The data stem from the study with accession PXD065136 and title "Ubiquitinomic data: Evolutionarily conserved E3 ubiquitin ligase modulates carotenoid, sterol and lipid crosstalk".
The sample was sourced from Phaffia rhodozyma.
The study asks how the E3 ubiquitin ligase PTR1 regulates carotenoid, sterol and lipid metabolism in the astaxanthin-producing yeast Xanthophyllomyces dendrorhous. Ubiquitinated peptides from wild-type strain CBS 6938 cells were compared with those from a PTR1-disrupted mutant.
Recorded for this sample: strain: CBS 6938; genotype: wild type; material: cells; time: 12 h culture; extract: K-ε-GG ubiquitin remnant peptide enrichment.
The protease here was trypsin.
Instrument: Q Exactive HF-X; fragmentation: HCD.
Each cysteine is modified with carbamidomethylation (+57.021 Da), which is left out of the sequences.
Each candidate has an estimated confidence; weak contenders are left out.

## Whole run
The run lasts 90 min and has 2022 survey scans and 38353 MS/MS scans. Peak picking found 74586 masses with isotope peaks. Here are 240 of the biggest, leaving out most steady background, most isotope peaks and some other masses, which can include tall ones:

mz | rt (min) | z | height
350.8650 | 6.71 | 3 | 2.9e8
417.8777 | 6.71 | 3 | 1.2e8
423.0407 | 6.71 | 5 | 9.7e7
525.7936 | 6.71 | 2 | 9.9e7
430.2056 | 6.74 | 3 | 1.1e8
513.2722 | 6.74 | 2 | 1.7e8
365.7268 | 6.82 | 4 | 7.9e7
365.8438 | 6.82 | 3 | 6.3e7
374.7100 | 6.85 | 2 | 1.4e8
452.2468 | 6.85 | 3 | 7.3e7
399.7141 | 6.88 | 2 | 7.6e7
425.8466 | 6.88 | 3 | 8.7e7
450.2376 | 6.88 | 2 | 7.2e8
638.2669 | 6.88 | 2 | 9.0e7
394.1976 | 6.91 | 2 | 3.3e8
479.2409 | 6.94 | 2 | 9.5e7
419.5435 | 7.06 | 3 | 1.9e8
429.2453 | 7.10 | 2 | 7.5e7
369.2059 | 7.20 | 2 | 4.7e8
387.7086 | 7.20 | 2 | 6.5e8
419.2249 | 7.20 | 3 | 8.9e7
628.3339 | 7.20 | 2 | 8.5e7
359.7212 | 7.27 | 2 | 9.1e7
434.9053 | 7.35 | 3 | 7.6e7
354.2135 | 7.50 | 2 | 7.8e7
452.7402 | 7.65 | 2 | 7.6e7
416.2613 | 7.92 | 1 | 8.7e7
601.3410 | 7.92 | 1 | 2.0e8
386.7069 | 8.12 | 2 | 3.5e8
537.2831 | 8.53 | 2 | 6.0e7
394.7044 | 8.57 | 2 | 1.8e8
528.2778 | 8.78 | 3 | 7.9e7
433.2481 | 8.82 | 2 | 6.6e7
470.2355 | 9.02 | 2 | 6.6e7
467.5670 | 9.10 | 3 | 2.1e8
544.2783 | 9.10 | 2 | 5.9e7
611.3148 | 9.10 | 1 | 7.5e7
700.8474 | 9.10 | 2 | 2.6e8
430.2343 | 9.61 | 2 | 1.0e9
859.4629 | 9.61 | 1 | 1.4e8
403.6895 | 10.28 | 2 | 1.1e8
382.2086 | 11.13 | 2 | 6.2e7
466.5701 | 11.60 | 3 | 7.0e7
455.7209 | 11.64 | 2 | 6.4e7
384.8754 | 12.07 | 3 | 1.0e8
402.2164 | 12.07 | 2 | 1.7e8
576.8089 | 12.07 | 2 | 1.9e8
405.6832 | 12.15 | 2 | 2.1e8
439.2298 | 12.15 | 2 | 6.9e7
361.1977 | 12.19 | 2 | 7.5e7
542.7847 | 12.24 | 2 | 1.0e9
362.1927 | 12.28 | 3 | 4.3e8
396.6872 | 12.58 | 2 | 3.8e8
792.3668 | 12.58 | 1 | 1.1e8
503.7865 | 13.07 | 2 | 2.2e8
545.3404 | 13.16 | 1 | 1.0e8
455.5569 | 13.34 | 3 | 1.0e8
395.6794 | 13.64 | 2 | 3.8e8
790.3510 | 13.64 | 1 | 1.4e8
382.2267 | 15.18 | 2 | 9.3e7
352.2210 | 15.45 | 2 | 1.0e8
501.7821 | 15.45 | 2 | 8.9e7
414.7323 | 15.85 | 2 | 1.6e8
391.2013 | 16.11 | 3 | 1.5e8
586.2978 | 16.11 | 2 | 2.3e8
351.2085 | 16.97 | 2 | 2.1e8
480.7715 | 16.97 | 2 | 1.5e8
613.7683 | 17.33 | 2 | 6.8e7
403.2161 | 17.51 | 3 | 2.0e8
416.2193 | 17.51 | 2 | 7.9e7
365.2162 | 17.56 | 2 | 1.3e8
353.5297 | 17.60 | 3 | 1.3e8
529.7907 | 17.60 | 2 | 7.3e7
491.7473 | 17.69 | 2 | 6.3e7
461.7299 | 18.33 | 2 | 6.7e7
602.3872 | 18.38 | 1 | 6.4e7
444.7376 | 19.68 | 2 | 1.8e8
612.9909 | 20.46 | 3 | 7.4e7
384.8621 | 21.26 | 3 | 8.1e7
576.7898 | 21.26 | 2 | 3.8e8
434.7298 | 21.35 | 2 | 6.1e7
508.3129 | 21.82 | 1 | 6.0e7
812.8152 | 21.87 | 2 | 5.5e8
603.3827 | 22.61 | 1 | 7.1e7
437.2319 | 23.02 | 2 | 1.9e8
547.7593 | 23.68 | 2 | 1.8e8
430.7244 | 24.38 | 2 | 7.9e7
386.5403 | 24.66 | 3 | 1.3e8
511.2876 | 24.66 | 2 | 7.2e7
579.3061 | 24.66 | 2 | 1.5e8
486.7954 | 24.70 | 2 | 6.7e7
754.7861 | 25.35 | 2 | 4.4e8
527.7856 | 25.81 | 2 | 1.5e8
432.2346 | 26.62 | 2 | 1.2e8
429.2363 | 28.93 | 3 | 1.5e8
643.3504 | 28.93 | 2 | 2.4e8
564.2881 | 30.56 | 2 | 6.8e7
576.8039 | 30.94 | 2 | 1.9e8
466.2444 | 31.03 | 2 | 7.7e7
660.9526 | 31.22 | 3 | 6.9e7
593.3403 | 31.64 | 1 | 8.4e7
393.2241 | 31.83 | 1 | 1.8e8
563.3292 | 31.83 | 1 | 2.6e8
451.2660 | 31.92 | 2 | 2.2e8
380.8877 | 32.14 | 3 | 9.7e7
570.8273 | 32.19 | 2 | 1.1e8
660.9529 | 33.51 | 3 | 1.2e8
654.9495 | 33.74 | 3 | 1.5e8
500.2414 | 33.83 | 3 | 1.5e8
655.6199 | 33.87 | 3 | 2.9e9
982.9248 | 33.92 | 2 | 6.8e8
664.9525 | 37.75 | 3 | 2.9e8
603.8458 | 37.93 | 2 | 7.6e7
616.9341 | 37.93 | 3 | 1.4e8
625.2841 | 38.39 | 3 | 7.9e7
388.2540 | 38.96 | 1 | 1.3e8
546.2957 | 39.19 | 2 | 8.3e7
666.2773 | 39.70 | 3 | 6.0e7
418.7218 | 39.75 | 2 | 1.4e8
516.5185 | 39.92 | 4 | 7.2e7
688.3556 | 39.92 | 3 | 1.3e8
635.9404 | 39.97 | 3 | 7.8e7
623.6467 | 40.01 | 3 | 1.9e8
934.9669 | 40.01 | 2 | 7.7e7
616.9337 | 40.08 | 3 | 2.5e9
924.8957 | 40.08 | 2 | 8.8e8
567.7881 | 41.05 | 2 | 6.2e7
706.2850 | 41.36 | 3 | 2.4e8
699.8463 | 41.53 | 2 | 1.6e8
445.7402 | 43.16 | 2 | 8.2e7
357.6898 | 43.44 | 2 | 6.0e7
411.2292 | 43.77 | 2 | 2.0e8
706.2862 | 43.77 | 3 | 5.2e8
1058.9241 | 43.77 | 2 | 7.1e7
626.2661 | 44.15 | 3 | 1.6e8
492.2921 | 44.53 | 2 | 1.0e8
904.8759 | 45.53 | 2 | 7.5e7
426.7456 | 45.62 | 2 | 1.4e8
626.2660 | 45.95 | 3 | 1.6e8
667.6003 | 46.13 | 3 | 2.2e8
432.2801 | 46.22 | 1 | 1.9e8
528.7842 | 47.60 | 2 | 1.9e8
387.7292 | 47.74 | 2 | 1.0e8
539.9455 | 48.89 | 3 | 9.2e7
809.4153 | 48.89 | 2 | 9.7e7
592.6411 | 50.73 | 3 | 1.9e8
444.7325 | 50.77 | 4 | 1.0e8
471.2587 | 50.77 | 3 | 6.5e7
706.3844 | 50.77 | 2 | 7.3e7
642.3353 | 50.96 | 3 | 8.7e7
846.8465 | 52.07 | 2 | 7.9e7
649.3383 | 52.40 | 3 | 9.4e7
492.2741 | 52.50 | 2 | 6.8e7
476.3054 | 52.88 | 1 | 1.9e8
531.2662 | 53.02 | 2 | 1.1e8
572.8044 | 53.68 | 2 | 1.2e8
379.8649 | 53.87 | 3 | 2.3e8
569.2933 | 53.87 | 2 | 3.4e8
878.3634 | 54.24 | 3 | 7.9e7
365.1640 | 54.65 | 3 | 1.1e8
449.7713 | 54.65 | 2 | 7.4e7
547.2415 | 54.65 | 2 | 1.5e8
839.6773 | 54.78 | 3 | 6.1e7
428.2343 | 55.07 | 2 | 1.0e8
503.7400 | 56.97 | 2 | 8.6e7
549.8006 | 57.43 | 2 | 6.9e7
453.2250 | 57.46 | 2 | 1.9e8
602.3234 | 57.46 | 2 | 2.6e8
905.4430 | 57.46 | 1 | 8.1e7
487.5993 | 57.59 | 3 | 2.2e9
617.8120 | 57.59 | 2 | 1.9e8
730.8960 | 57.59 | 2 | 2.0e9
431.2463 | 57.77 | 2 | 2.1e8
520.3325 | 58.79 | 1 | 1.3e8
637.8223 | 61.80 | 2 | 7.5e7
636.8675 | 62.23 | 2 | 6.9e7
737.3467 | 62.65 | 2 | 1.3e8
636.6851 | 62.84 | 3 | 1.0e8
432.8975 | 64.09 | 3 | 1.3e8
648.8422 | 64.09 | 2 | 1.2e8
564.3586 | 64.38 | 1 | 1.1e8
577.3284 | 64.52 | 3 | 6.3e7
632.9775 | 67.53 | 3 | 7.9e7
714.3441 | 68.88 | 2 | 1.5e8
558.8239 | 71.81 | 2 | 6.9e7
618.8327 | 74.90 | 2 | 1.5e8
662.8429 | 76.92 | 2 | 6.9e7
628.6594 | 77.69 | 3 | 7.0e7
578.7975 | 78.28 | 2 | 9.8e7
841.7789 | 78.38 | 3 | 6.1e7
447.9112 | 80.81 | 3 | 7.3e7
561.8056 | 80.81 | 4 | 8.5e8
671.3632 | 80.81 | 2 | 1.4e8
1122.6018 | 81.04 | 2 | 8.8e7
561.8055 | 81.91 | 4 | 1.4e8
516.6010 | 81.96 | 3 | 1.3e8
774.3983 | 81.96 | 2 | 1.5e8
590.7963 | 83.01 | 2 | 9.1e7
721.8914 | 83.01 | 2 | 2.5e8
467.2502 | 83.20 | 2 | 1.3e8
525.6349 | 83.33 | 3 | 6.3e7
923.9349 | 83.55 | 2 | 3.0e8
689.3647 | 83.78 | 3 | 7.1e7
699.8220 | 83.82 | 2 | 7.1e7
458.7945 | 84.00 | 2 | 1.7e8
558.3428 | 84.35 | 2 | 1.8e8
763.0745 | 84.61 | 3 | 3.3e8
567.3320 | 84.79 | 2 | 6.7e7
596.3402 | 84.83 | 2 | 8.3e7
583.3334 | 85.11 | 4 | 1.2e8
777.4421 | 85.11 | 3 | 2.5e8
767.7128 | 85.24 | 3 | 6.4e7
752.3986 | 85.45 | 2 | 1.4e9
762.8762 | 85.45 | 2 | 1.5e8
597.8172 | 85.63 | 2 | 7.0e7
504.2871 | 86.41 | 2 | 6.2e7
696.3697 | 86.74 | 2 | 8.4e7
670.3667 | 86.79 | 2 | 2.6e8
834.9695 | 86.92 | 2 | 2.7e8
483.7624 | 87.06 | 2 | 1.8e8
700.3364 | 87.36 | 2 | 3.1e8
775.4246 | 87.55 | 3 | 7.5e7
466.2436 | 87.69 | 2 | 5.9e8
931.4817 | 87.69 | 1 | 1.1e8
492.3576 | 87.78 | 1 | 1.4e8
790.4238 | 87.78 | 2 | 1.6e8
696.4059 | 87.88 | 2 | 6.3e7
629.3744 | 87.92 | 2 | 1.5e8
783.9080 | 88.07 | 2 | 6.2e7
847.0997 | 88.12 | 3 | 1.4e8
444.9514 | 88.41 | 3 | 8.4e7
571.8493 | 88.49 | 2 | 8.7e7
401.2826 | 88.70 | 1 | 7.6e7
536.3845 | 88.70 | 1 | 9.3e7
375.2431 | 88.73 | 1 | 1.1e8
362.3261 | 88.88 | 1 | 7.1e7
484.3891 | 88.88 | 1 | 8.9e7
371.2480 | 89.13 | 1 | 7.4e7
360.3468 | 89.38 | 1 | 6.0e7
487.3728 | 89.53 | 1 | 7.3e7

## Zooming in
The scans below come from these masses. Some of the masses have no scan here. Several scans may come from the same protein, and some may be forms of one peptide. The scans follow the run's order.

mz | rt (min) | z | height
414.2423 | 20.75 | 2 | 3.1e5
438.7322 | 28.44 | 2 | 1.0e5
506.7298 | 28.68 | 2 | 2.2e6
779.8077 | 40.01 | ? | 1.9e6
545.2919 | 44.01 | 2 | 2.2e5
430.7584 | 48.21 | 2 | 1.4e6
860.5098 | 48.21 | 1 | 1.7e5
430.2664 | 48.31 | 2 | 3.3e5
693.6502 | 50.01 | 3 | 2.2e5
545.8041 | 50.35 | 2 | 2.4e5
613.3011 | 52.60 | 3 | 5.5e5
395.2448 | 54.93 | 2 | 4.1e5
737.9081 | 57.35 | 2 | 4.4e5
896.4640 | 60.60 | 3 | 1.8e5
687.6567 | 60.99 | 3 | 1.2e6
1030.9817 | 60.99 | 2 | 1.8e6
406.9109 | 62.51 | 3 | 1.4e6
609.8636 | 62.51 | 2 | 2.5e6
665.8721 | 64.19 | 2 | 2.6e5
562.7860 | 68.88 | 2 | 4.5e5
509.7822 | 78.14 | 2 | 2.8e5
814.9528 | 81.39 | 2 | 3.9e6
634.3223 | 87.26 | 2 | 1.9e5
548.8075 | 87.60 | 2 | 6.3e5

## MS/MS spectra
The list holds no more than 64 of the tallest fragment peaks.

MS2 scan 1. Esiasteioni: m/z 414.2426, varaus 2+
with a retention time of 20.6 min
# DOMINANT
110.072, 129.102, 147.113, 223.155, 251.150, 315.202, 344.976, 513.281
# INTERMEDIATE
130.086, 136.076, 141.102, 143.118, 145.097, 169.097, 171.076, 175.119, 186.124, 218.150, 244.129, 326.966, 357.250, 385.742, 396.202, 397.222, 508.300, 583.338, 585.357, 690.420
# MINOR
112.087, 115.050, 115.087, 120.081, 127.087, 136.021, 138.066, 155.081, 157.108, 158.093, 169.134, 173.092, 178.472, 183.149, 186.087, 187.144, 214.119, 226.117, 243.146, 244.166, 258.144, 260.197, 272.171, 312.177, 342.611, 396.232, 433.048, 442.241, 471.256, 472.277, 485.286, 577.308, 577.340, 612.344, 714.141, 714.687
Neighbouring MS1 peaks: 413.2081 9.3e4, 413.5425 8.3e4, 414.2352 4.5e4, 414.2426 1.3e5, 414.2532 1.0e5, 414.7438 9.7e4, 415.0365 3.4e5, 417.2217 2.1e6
Ion assignments: Imm-H (110.072); y_3 (315.202); y_1 (147.113); b_2 (251.150); y_1-18 (129.102); b_4 (513.281); a_2 (223.155); y_1-17 (130.086); PA-28 internal (141.102); b_3-18 (396.202); y_6 (690.420); PA internal (169.097); y_2 (218.150); Imm-Y (136.076); a_4 (485.286); y_5 (577.340)
Sequence: HLYVPAK 0.70; anything else 0.30

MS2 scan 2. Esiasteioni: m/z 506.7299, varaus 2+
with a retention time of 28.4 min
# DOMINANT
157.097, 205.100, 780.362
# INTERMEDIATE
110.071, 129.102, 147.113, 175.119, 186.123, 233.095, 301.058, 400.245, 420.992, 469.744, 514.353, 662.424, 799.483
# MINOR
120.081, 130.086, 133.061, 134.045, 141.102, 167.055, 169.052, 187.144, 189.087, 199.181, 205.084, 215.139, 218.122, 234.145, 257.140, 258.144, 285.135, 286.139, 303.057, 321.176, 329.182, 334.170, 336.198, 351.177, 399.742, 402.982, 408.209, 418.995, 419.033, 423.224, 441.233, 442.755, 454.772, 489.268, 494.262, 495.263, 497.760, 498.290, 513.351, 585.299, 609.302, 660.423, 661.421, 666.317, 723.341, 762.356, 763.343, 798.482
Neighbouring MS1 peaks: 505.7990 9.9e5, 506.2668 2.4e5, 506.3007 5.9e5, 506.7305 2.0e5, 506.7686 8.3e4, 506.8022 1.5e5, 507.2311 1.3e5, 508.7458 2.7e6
Ion assignments: y_8 (780.362); a_2 (205.100); y_1 (175.119); b_2 (233.095); y_7 (723.341); y_6 (666.317); y_8-17 (763.343); y_8-18 (762.356); y_5 (609.302); Imm-F (120.081)
Sequence: TMGGGTGFER 0.99

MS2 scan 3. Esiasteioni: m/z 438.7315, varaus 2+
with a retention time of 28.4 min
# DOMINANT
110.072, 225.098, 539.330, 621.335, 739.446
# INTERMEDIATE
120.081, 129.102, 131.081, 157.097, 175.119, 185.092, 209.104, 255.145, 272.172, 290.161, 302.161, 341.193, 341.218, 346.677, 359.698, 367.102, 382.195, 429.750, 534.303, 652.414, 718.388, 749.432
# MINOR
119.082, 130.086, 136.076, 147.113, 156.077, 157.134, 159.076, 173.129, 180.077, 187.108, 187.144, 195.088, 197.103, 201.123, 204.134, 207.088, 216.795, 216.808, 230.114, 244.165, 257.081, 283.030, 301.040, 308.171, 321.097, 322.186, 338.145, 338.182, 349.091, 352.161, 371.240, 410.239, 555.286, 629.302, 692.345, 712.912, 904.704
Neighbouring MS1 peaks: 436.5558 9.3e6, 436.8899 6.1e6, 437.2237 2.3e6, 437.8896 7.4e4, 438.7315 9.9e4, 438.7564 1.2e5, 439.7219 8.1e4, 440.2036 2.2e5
Ion assignments: y_5 (621.335); y_6^2 (359.698); y_4 (534.303); y_2-17 (255.145); y_6 (718.388); a_2 (131.081); y_2 (272.172); y_1 (175.119); b_2 (159.076); Imm-Y (136.076); y_3 (371.240)
Sequence: SAPSYVPR 0.99
Apparently also in the isolation window: HSLPAVPR [z=2] - b_2 (225.098); b_3 (338.182); y_5 (539.330); y_6 (652.414); y_7 (739.446)

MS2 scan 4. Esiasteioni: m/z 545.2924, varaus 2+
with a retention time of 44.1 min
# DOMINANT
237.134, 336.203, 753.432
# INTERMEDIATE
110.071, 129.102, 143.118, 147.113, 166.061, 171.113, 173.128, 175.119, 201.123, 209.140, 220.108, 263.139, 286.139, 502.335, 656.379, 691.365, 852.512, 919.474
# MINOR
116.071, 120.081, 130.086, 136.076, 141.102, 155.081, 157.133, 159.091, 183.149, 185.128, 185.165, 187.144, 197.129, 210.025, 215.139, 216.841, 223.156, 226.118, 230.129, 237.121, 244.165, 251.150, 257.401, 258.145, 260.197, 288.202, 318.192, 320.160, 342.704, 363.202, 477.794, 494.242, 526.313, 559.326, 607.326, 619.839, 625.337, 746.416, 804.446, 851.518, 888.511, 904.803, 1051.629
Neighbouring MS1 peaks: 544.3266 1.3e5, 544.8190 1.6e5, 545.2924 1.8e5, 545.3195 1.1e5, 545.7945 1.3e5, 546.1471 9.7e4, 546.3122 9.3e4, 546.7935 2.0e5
Ion assignments: a_2 (143.118); y_1-18 (129.102); b_3 (286.139); y_1 (147.113); b_2 (171.113); y_7 (691.365); y_9 (919.474); y_8 (804.446); a_3 (258.145); y_1-17 (130.086)
Sequence: AVDIGSSALEK 0.75; anything else 0.25

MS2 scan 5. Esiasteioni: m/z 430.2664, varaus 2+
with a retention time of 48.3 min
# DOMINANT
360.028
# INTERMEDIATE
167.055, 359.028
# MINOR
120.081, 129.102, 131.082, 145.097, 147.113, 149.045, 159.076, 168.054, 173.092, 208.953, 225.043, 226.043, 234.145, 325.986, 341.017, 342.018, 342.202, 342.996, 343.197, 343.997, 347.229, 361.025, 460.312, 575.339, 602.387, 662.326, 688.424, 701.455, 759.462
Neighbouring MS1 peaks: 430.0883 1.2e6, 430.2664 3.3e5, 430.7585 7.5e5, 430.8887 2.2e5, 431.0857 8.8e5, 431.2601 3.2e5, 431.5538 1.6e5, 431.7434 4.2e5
Ion assignments: y_6 (602.387); a_2 (131.082); b_2 (159.076); y_7 (701.455); y_1-18 (129.102); y_1 (147.113)
Sequence: SAVSAALLK 0.90
Apparently also in the isolation window: TAIDIISK [z=2] - b_2 (173.092); y_2 (234.145); y_3 (347.229); y_4 (460.312); y_5 (575.339); y_6 (688.424); y_7 (759.462)

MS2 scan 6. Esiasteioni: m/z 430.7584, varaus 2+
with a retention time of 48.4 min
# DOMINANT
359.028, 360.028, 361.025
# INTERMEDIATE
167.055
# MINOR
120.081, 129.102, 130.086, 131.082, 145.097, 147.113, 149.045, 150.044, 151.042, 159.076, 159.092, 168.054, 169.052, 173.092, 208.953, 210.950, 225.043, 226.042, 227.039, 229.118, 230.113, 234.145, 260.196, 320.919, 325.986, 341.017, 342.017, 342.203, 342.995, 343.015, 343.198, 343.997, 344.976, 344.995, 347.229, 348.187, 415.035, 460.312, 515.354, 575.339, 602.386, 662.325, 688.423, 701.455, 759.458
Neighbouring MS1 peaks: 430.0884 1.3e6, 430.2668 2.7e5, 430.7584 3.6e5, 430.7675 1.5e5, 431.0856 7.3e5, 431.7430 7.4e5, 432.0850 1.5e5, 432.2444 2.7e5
Ion assignments: a_2 (145.097); y_6 (688.423); b_2 (173.092); y_5 (575.339); y_2 (234.145); y_1-18 (129.102); y_1 (147.113); y_3 (347.229); y_4 (460.312); y_1-17 (130.086); y_7 (759.458)
Sequence: TAIDIISK 0.90

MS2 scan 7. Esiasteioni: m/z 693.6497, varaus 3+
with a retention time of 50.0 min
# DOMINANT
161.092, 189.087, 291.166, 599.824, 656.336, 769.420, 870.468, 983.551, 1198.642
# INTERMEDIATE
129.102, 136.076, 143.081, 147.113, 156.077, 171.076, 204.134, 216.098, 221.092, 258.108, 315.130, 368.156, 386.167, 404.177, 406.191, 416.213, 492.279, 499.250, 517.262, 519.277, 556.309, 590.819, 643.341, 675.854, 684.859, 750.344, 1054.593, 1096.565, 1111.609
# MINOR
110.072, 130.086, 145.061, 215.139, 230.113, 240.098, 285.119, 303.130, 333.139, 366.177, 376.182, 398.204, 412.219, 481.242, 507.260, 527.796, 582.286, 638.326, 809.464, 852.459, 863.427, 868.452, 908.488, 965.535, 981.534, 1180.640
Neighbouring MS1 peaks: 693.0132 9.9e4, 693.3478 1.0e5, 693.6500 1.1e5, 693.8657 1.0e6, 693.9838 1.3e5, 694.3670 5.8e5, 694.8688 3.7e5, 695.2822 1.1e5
Ion assignments: Imm-Y (136.076); y_1 (147.113); y_1-18 (129.102); y_6 (750.344); b_2 (221.092); y_1-17 (130.086); y_7 (863.427); y_4 (507.260)
Sequence: YGTGEYTDSK[GG]LNETMQK 0.85; anything else 0.15
Apparently also in the isolation window: TSSGALTLHLDSGK [z=2] - b_2 (189.087); y_2 (204.134); y_3 (291.166); b_4 (333.139); b_5 (404.177); y_4 (406.191); b_6 (517.262); y_5 (519.277); y_6 (656.336); y_7 (769.420); b_9 (868.452); y_8 (870.468); b_10 (981.534); y_9 (983.551); y_10 (1054.593); b_11 (1096.565); y_11 (1111.609); y_12 (1198.642)

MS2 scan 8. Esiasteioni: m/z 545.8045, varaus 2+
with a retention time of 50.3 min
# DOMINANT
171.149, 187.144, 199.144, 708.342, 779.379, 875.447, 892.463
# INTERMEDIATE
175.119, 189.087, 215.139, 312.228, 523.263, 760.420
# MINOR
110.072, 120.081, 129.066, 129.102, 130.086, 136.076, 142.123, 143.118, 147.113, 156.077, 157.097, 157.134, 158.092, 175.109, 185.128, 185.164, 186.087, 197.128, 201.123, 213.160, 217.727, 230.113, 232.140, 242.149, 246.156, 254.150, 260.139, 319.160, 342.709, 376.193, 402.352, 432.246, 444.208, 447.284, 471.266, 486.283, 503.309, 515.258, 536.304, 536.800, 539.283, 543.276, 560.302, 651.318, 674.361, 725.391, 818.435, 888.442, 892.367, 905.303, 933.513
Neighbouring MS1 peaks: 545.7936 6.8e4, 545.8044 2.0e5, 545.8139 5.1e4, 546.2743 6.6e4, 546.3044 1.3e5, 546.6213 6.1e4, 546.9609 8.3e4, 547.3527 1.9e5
Ion assignments: y_9 (892.463); a_2 (171.149); b_2 (199.144); y_7 (708.342); y_8 (779.379); y_1 (175.119); y_5 (523.263); b_3 (312.228); precursor-18^2 (536.800); Imm-F (120.081); y_4 (376.193); LA internal (185.128); LA-28 internal (157.134); LAG internal (242.149); y_6 (651.318); VL-28 internal (185.164); y_2 (232.140); y_1-17 (158.092); AG internal (129.066); VL internal (213.160); GQ internal (186.087)
Sequence: VVLAGQFGSGR 0.99

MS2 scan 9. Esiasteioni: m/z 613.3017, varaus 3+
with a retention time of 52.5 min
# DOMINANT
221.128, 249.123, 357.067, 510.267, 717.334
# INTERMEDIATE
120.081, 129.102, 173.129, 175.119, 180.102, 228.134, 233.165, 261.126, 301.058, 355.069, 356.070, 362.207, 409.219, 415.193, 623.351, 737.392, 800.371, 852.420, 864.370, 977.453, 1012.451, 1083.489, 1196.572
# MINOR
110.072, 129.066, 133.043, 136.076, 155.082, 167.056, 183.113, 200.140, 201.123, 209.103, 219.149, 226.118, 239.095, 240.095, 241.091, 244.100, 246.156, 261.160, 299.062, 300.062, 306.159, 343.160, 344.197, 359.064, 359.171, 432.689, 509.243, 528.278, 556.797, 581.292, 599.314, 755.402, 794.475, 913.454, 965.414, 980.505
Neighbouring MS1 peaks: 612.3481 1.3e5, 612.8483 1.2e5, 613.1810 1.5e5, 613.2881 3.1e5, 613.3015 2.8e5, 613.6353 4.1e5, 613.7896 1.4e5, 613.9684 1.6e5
Ion assignments: y_4 (510.267); y_3 (409.219); y_5 (623.351); y_9 (1083.489); y_1 (175.119); y_8 (1012.451); y_6 (737.392); y_7 (852.420); DGK[GG] internal (415.193); b_3 (228.134); y_10 (1196.572); y_2 (246.156); Imm-C(cam) (133.043); b_2 (129.066); DGK[GG]L internal (528.278); b_4 (343.160); b_7 (755.402); Imm-Y (136.076); a_3 (200.140)
Sequence: AGVDGK[GG]LACDNITYAR 0.99
Apparently also in the isolation window: TFIM[Oxidation]PGQEMR [z=2] - b_2 (249.123); y_2 (306.159); b_3 (362.207); b_4 (509.243); y_6 (717.334); y_7 (864.370); y_8 (977.453)

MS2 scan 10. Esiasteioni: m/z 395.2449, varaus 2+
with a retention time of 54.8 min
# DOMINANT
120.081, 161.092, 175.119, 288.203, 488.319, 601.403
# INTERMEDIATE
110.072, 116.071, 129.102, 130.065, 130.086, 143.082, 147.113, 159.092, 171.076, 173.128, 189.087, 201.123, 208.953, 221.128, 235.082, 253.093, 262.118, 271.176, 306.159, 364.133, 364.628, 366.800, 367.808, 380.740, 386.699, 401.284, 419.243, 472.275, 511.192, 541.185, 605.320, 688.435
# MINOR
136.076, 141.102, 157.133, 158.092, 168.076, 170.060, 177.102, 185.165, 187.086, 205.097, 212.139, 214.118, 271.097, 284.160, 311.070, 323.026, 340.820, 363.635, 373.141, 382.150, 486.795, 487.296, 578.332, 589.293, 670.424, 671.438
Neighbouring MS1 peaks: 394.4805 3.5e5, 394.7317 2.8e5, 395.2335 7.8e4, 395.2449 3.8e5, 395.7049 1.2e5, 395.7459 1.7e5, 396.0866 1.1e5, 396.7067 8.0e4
Ion assignments: y_4 (488.319); y_5 (601.403); y_2 (288.203); a_2 (161.092); y_1 (175.119); b_2 (189.087); y_6 (688.435); y_3 (401.284); SL-28 internal (173.128); y_2-17 (271.176); SL internal (201.123); b_2-18 (171.076); b_3-18 (284.160); y_1-17 (158.092); y_6-18 (670.424)
Sequence: TSLSLLR 0.99

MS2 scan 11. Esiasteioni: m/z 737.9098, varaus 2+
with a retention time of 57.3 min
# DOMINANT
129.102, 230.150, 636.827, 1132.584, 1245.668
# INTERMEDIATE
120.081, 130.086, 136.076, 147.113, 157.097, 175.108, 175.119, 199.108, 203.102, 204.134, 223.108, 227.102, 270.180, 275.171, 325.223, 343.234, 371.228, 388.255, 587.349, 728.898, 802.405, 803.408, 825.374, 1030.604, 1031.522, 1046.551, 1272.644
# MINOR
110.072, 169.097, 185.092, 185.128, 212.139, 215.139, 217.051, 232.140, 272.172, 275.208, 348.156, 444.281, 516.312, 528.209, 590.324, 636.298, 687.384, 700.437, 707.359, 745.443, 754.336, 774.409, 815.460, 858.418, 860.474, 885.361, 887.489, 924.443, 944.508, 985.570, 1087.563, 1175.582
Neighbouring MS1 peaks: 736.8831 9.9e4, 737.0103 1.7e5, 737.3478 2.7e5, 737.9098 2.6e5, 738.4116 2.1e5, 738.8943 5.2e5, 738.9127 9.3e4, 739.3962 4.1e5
Ion assignments: y_1-18 (129.102); b_2 (230.150); y_12 (1245.668); y_11 (1132.584); b_3 (343.234); y_3 (275.171); y_2 (204.134); y_1-17 (130.086); y_1 (147.113); b_3-18 (325.223); y_4 (388.255); precursor-18^2 (728.898); y_6 (587.349); y_4-17 (371.228); b_2-18 (212.139); y_5 (516.312); y_9 (944.508); b_10 (1087.563); y_7 (700.437); y_8 (815.460); b_4 (444.281); y_13^2 (687.384)
Sequence: TKLTSEDLAQIAGK 0.99

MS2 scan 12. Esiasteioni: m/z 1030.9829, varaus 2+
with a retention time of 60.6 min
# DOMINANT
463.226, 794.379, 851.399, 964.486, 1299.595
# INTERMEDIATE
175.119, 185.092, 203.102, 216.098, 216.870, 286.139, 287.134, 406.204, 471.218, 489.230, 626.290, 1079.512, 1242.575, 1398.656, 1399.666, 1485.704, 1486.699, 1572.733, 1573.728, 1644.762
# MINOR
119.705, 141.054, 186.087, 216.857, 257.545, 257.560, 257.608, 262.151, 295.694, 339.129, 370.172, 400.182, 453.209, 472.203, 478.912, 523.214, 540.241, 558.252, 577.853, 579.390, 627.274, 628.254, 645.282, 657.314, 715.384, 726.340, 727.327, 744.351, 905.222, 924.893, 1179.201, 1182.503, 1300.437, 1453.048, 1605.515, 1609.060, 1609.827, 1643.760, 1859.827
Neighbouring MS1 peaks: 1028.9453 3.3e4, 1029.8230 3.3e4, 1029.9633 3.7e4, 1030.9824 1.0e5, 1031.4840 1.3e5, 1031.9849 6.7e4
Ion assignments: y_13 (1299.595); y_9 (851.399); y_8 (794.379); y_10 (964.486); y_5 (463.226); y_16 M+1 (1573.728); y_16 (1572.733); y_14 M+1 (1399.666); y_11 (1079.512); y_15 M+1 (1486.699); b_5 (489.230); y_6 (626.290); y_15 (1485.704); y_12 (1242.575); y_14 (1398.656); y_1 (175.119); b_2 (203.102); y_4 (406.204); TNA internal (287.134); b_5-18 (471.218); b_2-18 (185.092); b_3-18 (286.139); TN internal (216.098); y_17 M+1 (1644.762); NA internal (186.087); y_17 (1643.760); b_6-18 (558.252); b_7-18 (645.282); b_8-18 (744.351); b_5-17 (472.203); y_2 (262.151); b_4-18 (400.182)
Sequence: TTTNASSVGYDLGPAYGGSSR 0.99

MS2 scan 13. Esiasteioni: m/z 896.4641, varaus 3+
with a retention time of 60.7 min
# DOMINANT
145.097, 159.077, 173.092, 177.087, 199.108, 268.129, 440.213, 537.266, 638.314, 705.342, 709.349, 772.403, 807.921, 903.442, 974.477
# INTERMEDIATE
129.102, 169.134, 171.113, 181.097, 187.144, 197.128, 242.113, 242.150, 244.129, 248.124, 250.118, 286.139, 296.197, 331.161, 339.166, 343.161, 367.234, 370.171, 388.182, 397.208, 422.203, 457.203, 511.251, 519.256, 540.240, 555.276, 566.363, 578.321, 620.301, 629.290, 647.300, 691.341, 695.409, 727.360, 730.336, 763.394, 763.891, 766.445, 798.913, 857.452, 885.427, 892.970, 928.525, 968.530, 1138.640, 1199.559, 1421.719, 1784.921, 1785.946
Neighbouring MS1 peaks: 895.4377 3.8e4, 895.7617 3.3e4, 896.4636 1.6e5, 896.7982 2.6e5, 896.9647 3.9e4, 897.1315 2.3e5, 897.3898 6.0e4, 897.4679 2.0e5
Ion assignments: y_2 (177.087); b_2 (173.092); b_18^2 (807.921); y_10 (903.442); PT internal (199.108); b_17^2 (772.403); y_2-18 (159.077); PTS-18 internal (268.129); y_8 (705.342); a_2 (145.097); y_11 (974.477); PV internal (197.128); y_10-18 (885.427); PTPT internal (397.208); b_3 (244.129); b_19^2 (857.452); PTPTSA internal (555.276); b_8-18 (629.290); PVV internal (296.197); b_8 (647.300); b_9-18 (730.336); b_20^2 (892.970); VA internal (171.113); PTS internal (286.139); y_4-18 (331.161); b_5-18 (370.171); b_6-18 (457.203); PVVA internal (367.234); b_18-18^2 (798.913); VAA internal (242.150); PV-28 internal (169.134); b_5 (388.182); y_3 (248.124); b_17-17^2 (763.891); PT-18 internal (181.097); b_17-18^2 (763.394)
Sequence: TAAGSSTATTAEKPVVAAVAPTPTSATASA 0.90

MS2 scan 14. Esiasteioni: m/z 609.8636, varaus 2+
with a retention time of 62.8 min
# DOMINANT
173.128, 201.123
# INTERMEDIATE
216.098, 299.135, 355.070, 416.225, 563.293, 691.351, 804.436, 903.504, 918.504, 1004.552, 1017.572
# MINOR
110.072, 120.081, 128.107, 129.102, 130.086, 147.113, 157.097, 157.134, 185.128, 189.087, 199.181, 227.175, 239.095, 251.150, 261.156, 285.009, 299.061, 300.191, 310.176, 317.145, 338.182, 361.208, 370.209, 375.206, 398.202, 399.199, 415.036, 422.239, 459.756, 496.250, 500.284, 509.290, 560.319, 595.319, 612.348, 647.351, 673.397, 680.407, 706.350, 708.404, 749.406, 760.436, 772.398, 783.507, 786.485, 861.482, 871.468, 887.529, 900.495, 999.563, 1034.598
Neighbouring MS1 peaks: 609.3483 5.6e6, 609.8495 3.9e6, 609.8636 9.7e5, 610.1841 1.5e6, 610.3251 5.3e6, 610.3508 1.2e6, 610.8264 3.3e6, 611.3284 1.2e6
Ion assignments: y_9-17 (1017.572); y_9-17^2 (509.290); y_1 (147.113); Imm-F (120.081); y_1-18 (129.102); y_8 (887.529); a_2 (157.134); y_6 (673.397); b_2 (185.128); y_9 (1034.598); y_1-17 (130.086); y_3 (261.156); y_7 (786.485)
Sequence: ALFTIK[GG]AVGGK 0.85; anything else 0.15
Apparently also in the isolation window: TVVGTLSHIYK [z=2] - b_2 (201.123); b_3 (300.191); y_2 (310.176); y_4 (560.319); y_5 (647.351); y_6 (760.436); y_7 (861.482); y_8 (918.504)

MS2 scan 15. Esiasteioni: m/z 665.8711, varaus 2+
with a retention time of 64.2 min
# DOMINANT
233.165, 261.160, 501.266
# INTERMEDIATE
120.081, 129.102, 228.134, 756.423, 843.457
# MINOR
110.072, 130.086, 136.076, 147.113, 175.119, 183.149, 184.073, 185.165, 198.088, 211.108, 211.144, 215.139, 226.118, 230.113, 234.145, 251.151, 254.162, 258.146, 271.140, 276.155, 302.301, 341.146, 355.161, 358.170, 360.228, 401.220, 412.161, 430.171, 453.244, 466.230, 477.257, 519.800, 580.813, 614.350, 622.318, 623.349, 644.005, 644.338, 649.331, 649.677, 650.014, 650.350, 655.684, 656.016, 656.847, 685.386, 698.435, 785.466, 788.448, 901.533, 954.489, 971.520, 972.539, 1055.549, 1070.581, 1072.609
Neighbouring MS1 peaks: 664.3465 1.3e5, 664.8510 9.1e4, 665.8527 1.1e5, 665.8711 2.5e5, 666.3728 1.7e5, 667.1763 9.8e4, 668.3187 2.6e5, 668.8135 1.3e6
Ion assignments: y_4 (501.266); b_2 (261.160); a_2 (233.165); Imm-F (120.081); y_8 (843.457); y_1-18 (129.102); VQ internal (228.134); y_7 (756.423); y_9 (971.520); y_1 (147.113); y_6 (685.386); PQ internal (226.118); PQE internal (355.161); y_5 (614.350); b_3 (360.228); y_9-17 (954.489); y_10 (1070.581); y_2 (276.155); y_9-18^2 (477.257); y_1-17 (130.086); QSAA internal (358.170); IP-28 internal (183.149); IP internal (211.144); y_2-18 (258.146); SAA internal (230.113)
Sequence: FLVQSAAIPQEK 0.99

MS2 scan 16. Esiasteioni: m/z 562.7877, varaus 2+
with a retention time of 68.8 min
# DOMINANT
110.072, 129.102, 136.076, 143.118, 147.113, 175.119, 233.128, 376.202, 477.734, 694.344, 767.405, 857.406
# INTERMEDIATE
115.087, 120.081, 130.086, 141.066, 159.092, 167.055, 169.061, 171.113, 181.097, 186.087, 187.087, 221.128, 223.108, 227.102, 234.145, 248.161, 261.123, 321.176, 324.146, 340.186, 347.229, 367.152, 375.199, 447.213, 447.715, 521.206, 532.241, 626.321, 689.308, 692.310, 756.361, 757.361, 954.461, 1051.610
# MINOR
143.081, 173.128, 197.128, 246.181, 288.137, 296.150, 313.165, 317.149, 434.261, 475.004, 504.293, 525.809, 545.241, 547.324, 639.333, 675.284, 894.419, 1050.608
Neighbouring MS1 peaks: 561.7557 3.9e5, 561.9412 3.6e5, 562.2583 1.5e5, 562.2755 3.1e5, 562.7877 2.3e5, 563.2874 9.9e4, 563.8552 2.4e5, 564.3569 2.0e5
Ion assignments: y_8^2 (477.734); y_6 (694.344); y_1 (147.113); a_2 (143.118); y_7 (857.406); Imm-Y (136.076); y_1-18 (129.102); y_1-17 (130.086); y_8 (954.461); b_2 (171.113); PYME internal (521.206); y_3 (321.176); y_2 (234.145); y_4 (434.261)
Sequence: GLPYMEISSK 0.99

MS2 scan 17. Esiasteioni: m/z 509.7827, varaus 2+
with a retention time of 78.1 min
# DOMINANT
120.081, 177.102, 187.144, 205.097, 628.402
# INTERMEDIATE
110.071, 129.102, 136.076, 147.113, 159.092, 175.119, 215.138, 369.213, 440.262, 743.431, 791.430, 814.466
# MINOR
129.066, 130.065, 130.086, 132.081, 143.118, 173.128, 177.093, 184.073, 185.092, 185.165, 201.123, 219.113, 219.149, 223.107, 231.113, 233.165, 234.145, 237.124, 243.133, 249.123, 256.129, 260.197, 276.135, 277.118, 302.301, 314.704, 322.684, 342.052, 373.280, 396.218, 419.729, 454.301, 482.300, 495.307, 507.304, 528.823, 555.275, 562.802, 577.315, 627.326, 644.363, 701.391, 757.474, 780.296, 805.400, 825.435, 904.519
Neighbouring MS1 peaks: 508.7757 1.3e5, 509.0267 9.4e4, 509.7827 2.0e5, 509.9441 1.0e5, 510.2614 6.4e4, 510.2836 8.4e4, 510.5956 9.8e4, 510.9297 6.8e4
Ion assignments: a_2 (177.102); Imm-F (120.081); y_6 (628.402); b_2 (205.097); y_8 (814.466); y_7 (743.431); y_1 (147.113); PSAL internal (369.213); y_1-18 (129.102); b_3 (276.135); y_6^2 (314.704); PSA internal (256.129); y_3 (373.280); PS internal (185.092); y_1-17 (130.086); FA internal (219.113); PSALL internal (482.300); y_2 (260.197)
Sequence: GFADPSALLK 0.99

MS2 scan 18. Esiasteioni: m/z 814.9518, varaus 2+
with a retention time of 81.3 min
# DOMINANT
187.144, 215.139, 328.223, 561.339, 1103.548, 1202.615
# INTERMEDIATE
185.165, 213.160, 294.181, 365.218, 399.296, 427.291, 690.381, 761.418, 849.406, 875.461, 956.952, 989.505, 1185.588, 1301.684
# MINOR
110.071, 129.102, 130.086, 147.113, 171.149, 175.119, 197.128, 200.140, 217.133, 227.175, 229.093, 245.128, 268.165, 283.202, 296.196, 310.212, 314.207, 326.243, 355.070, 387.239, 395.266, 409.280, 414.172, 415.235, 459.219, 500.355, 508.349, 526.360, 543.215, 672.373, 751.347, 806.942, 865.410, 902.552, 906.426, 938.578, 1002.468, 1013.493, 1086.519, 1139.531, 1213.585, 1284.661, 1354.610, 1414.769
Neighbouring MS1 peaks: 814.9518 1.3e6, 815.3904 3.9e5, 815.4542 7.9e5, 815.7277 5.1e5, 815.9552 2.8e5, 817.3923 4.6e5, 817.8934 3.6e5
Ion assignments: b_2 (215.139); b_3 (328.223); y_5 (561.339); y_11 (1202.615); y_10 (1103.548); a_2 (187.144); b_4 (427.291); y_3 (365.218); y_12 (1301.684); LV internal (213.160); y_9 (989.505); y_2 (294.181); LV-28 internal (185.165); a_4 (399.296); y_8 (875.461); y_6 (690.381); y_7 (761.418); y_11-17 (1185.588); y_1 (147.113); y_10-17 (1086.519); y_13 (1414.769); PVA internal (268.165); y_6-18 (672.373); b_4-18 (409.280); b_2-18 (197.128); PVAF internal (415.235); b_3-18 (310.212); y_12-17 (1284.661); y_1-18 (129.102); LLV internal (326.243); b_5 (526.360); y_1-17 (130.086); LL internal (227.175); b_5-18 (508.349); NNNA internal (414.172); NN internal (229.093)
Sequence: TLLVVNNNAEPVAFK 0.99

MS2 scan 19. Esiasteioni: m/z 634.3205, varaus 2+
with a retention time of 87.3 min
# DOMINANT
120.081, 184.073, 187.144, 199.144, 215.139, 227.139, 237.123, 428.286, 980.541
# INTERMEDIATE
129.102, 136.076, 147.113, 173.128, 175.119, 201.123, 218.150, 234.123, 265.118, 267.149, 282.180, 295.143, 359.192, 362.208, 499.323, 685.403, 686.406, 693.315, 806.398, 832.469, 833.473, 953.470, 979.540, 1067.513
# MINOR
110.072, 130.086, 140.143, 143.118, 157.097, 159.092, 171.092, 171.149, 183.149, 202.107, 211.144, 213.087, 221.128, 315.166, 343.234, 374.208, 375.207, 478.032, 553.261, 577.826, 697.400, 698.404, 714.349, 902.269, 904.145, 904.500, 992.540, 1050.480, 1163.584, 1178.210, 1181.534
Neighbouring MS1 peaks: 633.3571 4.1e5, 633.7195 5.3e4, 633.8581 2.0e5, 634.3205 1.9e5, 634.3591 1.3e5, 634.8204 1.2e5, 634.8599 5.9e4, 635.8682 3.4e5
Ion assignments: Imm-F (120.081); a_2 (173.128); y_5 (693.315); y_6 (806.398); y_8 (1067.513); y_1 (175.119); b_2 (201.123); y_7 (953.470); b_3 (315.166); y_8-17 (1050.480)
Sequence: SLNFINCLMR 0.99

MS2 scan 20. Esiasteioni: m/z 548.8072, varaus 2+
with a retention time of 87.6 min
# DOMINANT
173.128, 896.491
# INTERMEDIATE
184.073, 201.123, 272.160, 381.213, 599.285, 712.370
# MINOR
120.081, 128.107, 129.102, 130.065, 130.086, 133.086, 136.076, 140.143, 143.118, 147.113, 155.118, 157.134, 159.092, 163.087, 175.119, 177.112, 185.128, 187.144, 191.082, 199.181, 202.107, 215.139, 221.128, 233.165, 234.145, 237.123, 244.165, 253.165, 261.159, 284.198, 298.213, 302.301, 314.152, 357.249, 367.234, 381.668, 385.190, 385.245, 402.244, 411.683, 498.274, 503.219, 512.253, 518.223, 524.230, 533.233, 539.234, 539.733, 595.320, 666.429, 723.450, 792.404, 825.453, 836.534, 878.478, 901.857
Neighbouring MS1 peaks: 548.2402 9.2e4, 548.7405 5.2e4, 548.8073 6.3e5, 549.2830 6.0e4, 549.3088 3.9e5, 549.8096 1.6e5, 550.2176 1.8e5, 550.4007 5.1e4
Ion assignments: a_2 (173.128); y_8 (896.491); b_2 (201.123); b_3 (272.160); y_5 (599.285); y_6 (712.370); y_3 (381.213); Imm-F (120.081); y_7 (825.453); y_1-18 (129.102); y_2 (234.145); y_4 (512.253); AL internal (185.128); b_4 (385.245); AL-28 internal (157.134); y_1 (147.113); VAL internal (284.198); b_4-18 (367.234); y_8-18 (878.478); a_4 (357.249); y_1-17 (130.086); ALL internal (298.213); a_3 (244.165)
Sequence: TVALLSMFSK 0.99

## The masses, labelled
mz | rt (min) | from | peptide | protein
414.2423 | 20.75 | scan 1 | HLYVPAK (uncertain) | Acyl-CoA thioesterase (A0A0F7SQN4), if the peptide is right
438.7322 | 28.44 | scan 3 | SAPSYVPR | Acyl-CoA thioesterase (A0A0F7SQN4)
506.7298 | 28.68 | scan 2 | TMGGGTGFER | LIA1
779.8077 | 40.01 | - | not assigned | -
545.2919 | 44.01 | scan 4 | AVDIGSSALEK (uncertain) | Related to scs2-required for inositol metabolism (A0A0F7SRI1), if the peptide is right
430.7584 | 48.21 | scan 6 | TAIDIISK | LIA1
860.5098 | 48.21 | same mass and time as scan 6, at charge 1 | TAIDIISK | LIA1
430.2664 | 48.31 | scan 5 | SAVSAALLK | Uncharacterized conserved protein (A0A0F7SGX1)
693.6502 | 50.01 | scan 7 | YGTGEYTDSK[GG]LNETMQK | Uncharacterized conserved protein (A0A0F7SRA6)
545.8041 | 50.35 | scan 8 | VVLAGQFGSGR | GSP1
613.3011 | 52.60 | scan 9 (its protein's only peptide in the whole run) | AGVDGK[GG]LACDNITYAR | Family atpase dmc1 (A0A0F7SUN5) (rests on one peptide)
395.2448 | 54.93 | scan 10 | TSLSLLR | Uncharacterized conserved protein (A0A0F7SRA6)
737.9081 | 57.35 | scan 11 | TKLTSEDLAQIAGK | Uncharacterized conserved protein (A0A0F7SGX1)
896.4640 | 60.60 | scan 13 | TAAGSSTATTAEKPVVAAVAPTPTSATASA | Uncharacterized conserved protein (A0A0F7SGX1)
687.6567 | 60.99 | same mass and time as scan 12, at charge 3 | TTTNASSVGYDLGPAYGGSSR | Related to scs2-required for inositol metabolism (A0A0F7SRI1)
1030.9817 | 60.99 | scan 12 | TTTNASSVGYDLGPAYGGSSR | Related to scs2-required for inositol metabolism (A0A0F7SRI1)
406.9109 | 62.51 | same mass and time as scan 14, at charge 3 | ALFTIK[GG]AVGGK | LIA1
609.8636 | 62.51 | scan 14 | ALFTIK[GG]AVGGK | LIA1
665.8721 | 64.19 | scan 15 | FLVQSAAIPQEK | Related to scs2-required for inositol metabolism (A0A0F7SRI1)
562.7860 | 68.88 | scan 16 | GLPYMEISSK | GSP1
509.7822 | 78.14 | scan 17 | GFADPSALLK | LIA1
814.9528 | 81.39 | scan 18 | TLLVVNNNAEPVAFK | Related to scs2-required for inositol metabolism (A0A0F7SRI1)
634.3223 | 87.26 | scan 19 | SLNFINCLMR | Uncharacterized conserved protein (A0A0F7SRA6)
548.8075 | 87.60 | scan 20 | TVALLSMFSK | Uncharacterized conserved protein (A0A0F7SRA6)

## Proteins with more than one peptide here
- Scans 2, 6, 14 and 17: 4 peptides of Deoxyhypusine hydroxylase (LIA1, A0A0F7SJR0, Phaffia rhodozyma). These scans cover residues 30-58 and 340-349 of its 356 residues.
- Scans 5, 11 and 13: 3 peptides of Uncharacterized conserved protein (A0A0F7SGX1, Phaffia rhodozyma). These scans cover residues 217-230, 252-260 and 267-296 of its 296 residues.
- Scans 7, 10, 19 and 20: 4 peptides of Uncharacterized conserved protein (A0A0F7SRA6, Phaffia rhodozyma). These scans cover residues 382-398, 553-562, 1656-1665 and 1770-1776 of its 2038 residues.
- Scans 8 and 16: 2 peptides of GSP1 (GSP1, A0A0F7SFB6, Phaffia rhodozyma). These scans cover residues 8-18 and 143-152 of its 205 residues.
- Scans 12, 15 and 18: 3 peptides of Related to scs2-required for inositol metabolism (A0A0F7SRI1, Phaffia rhodozyma). These scans cover residues 24-38, 85-96 and 193-213 of its 356 residues. Scan 4 may belong here too.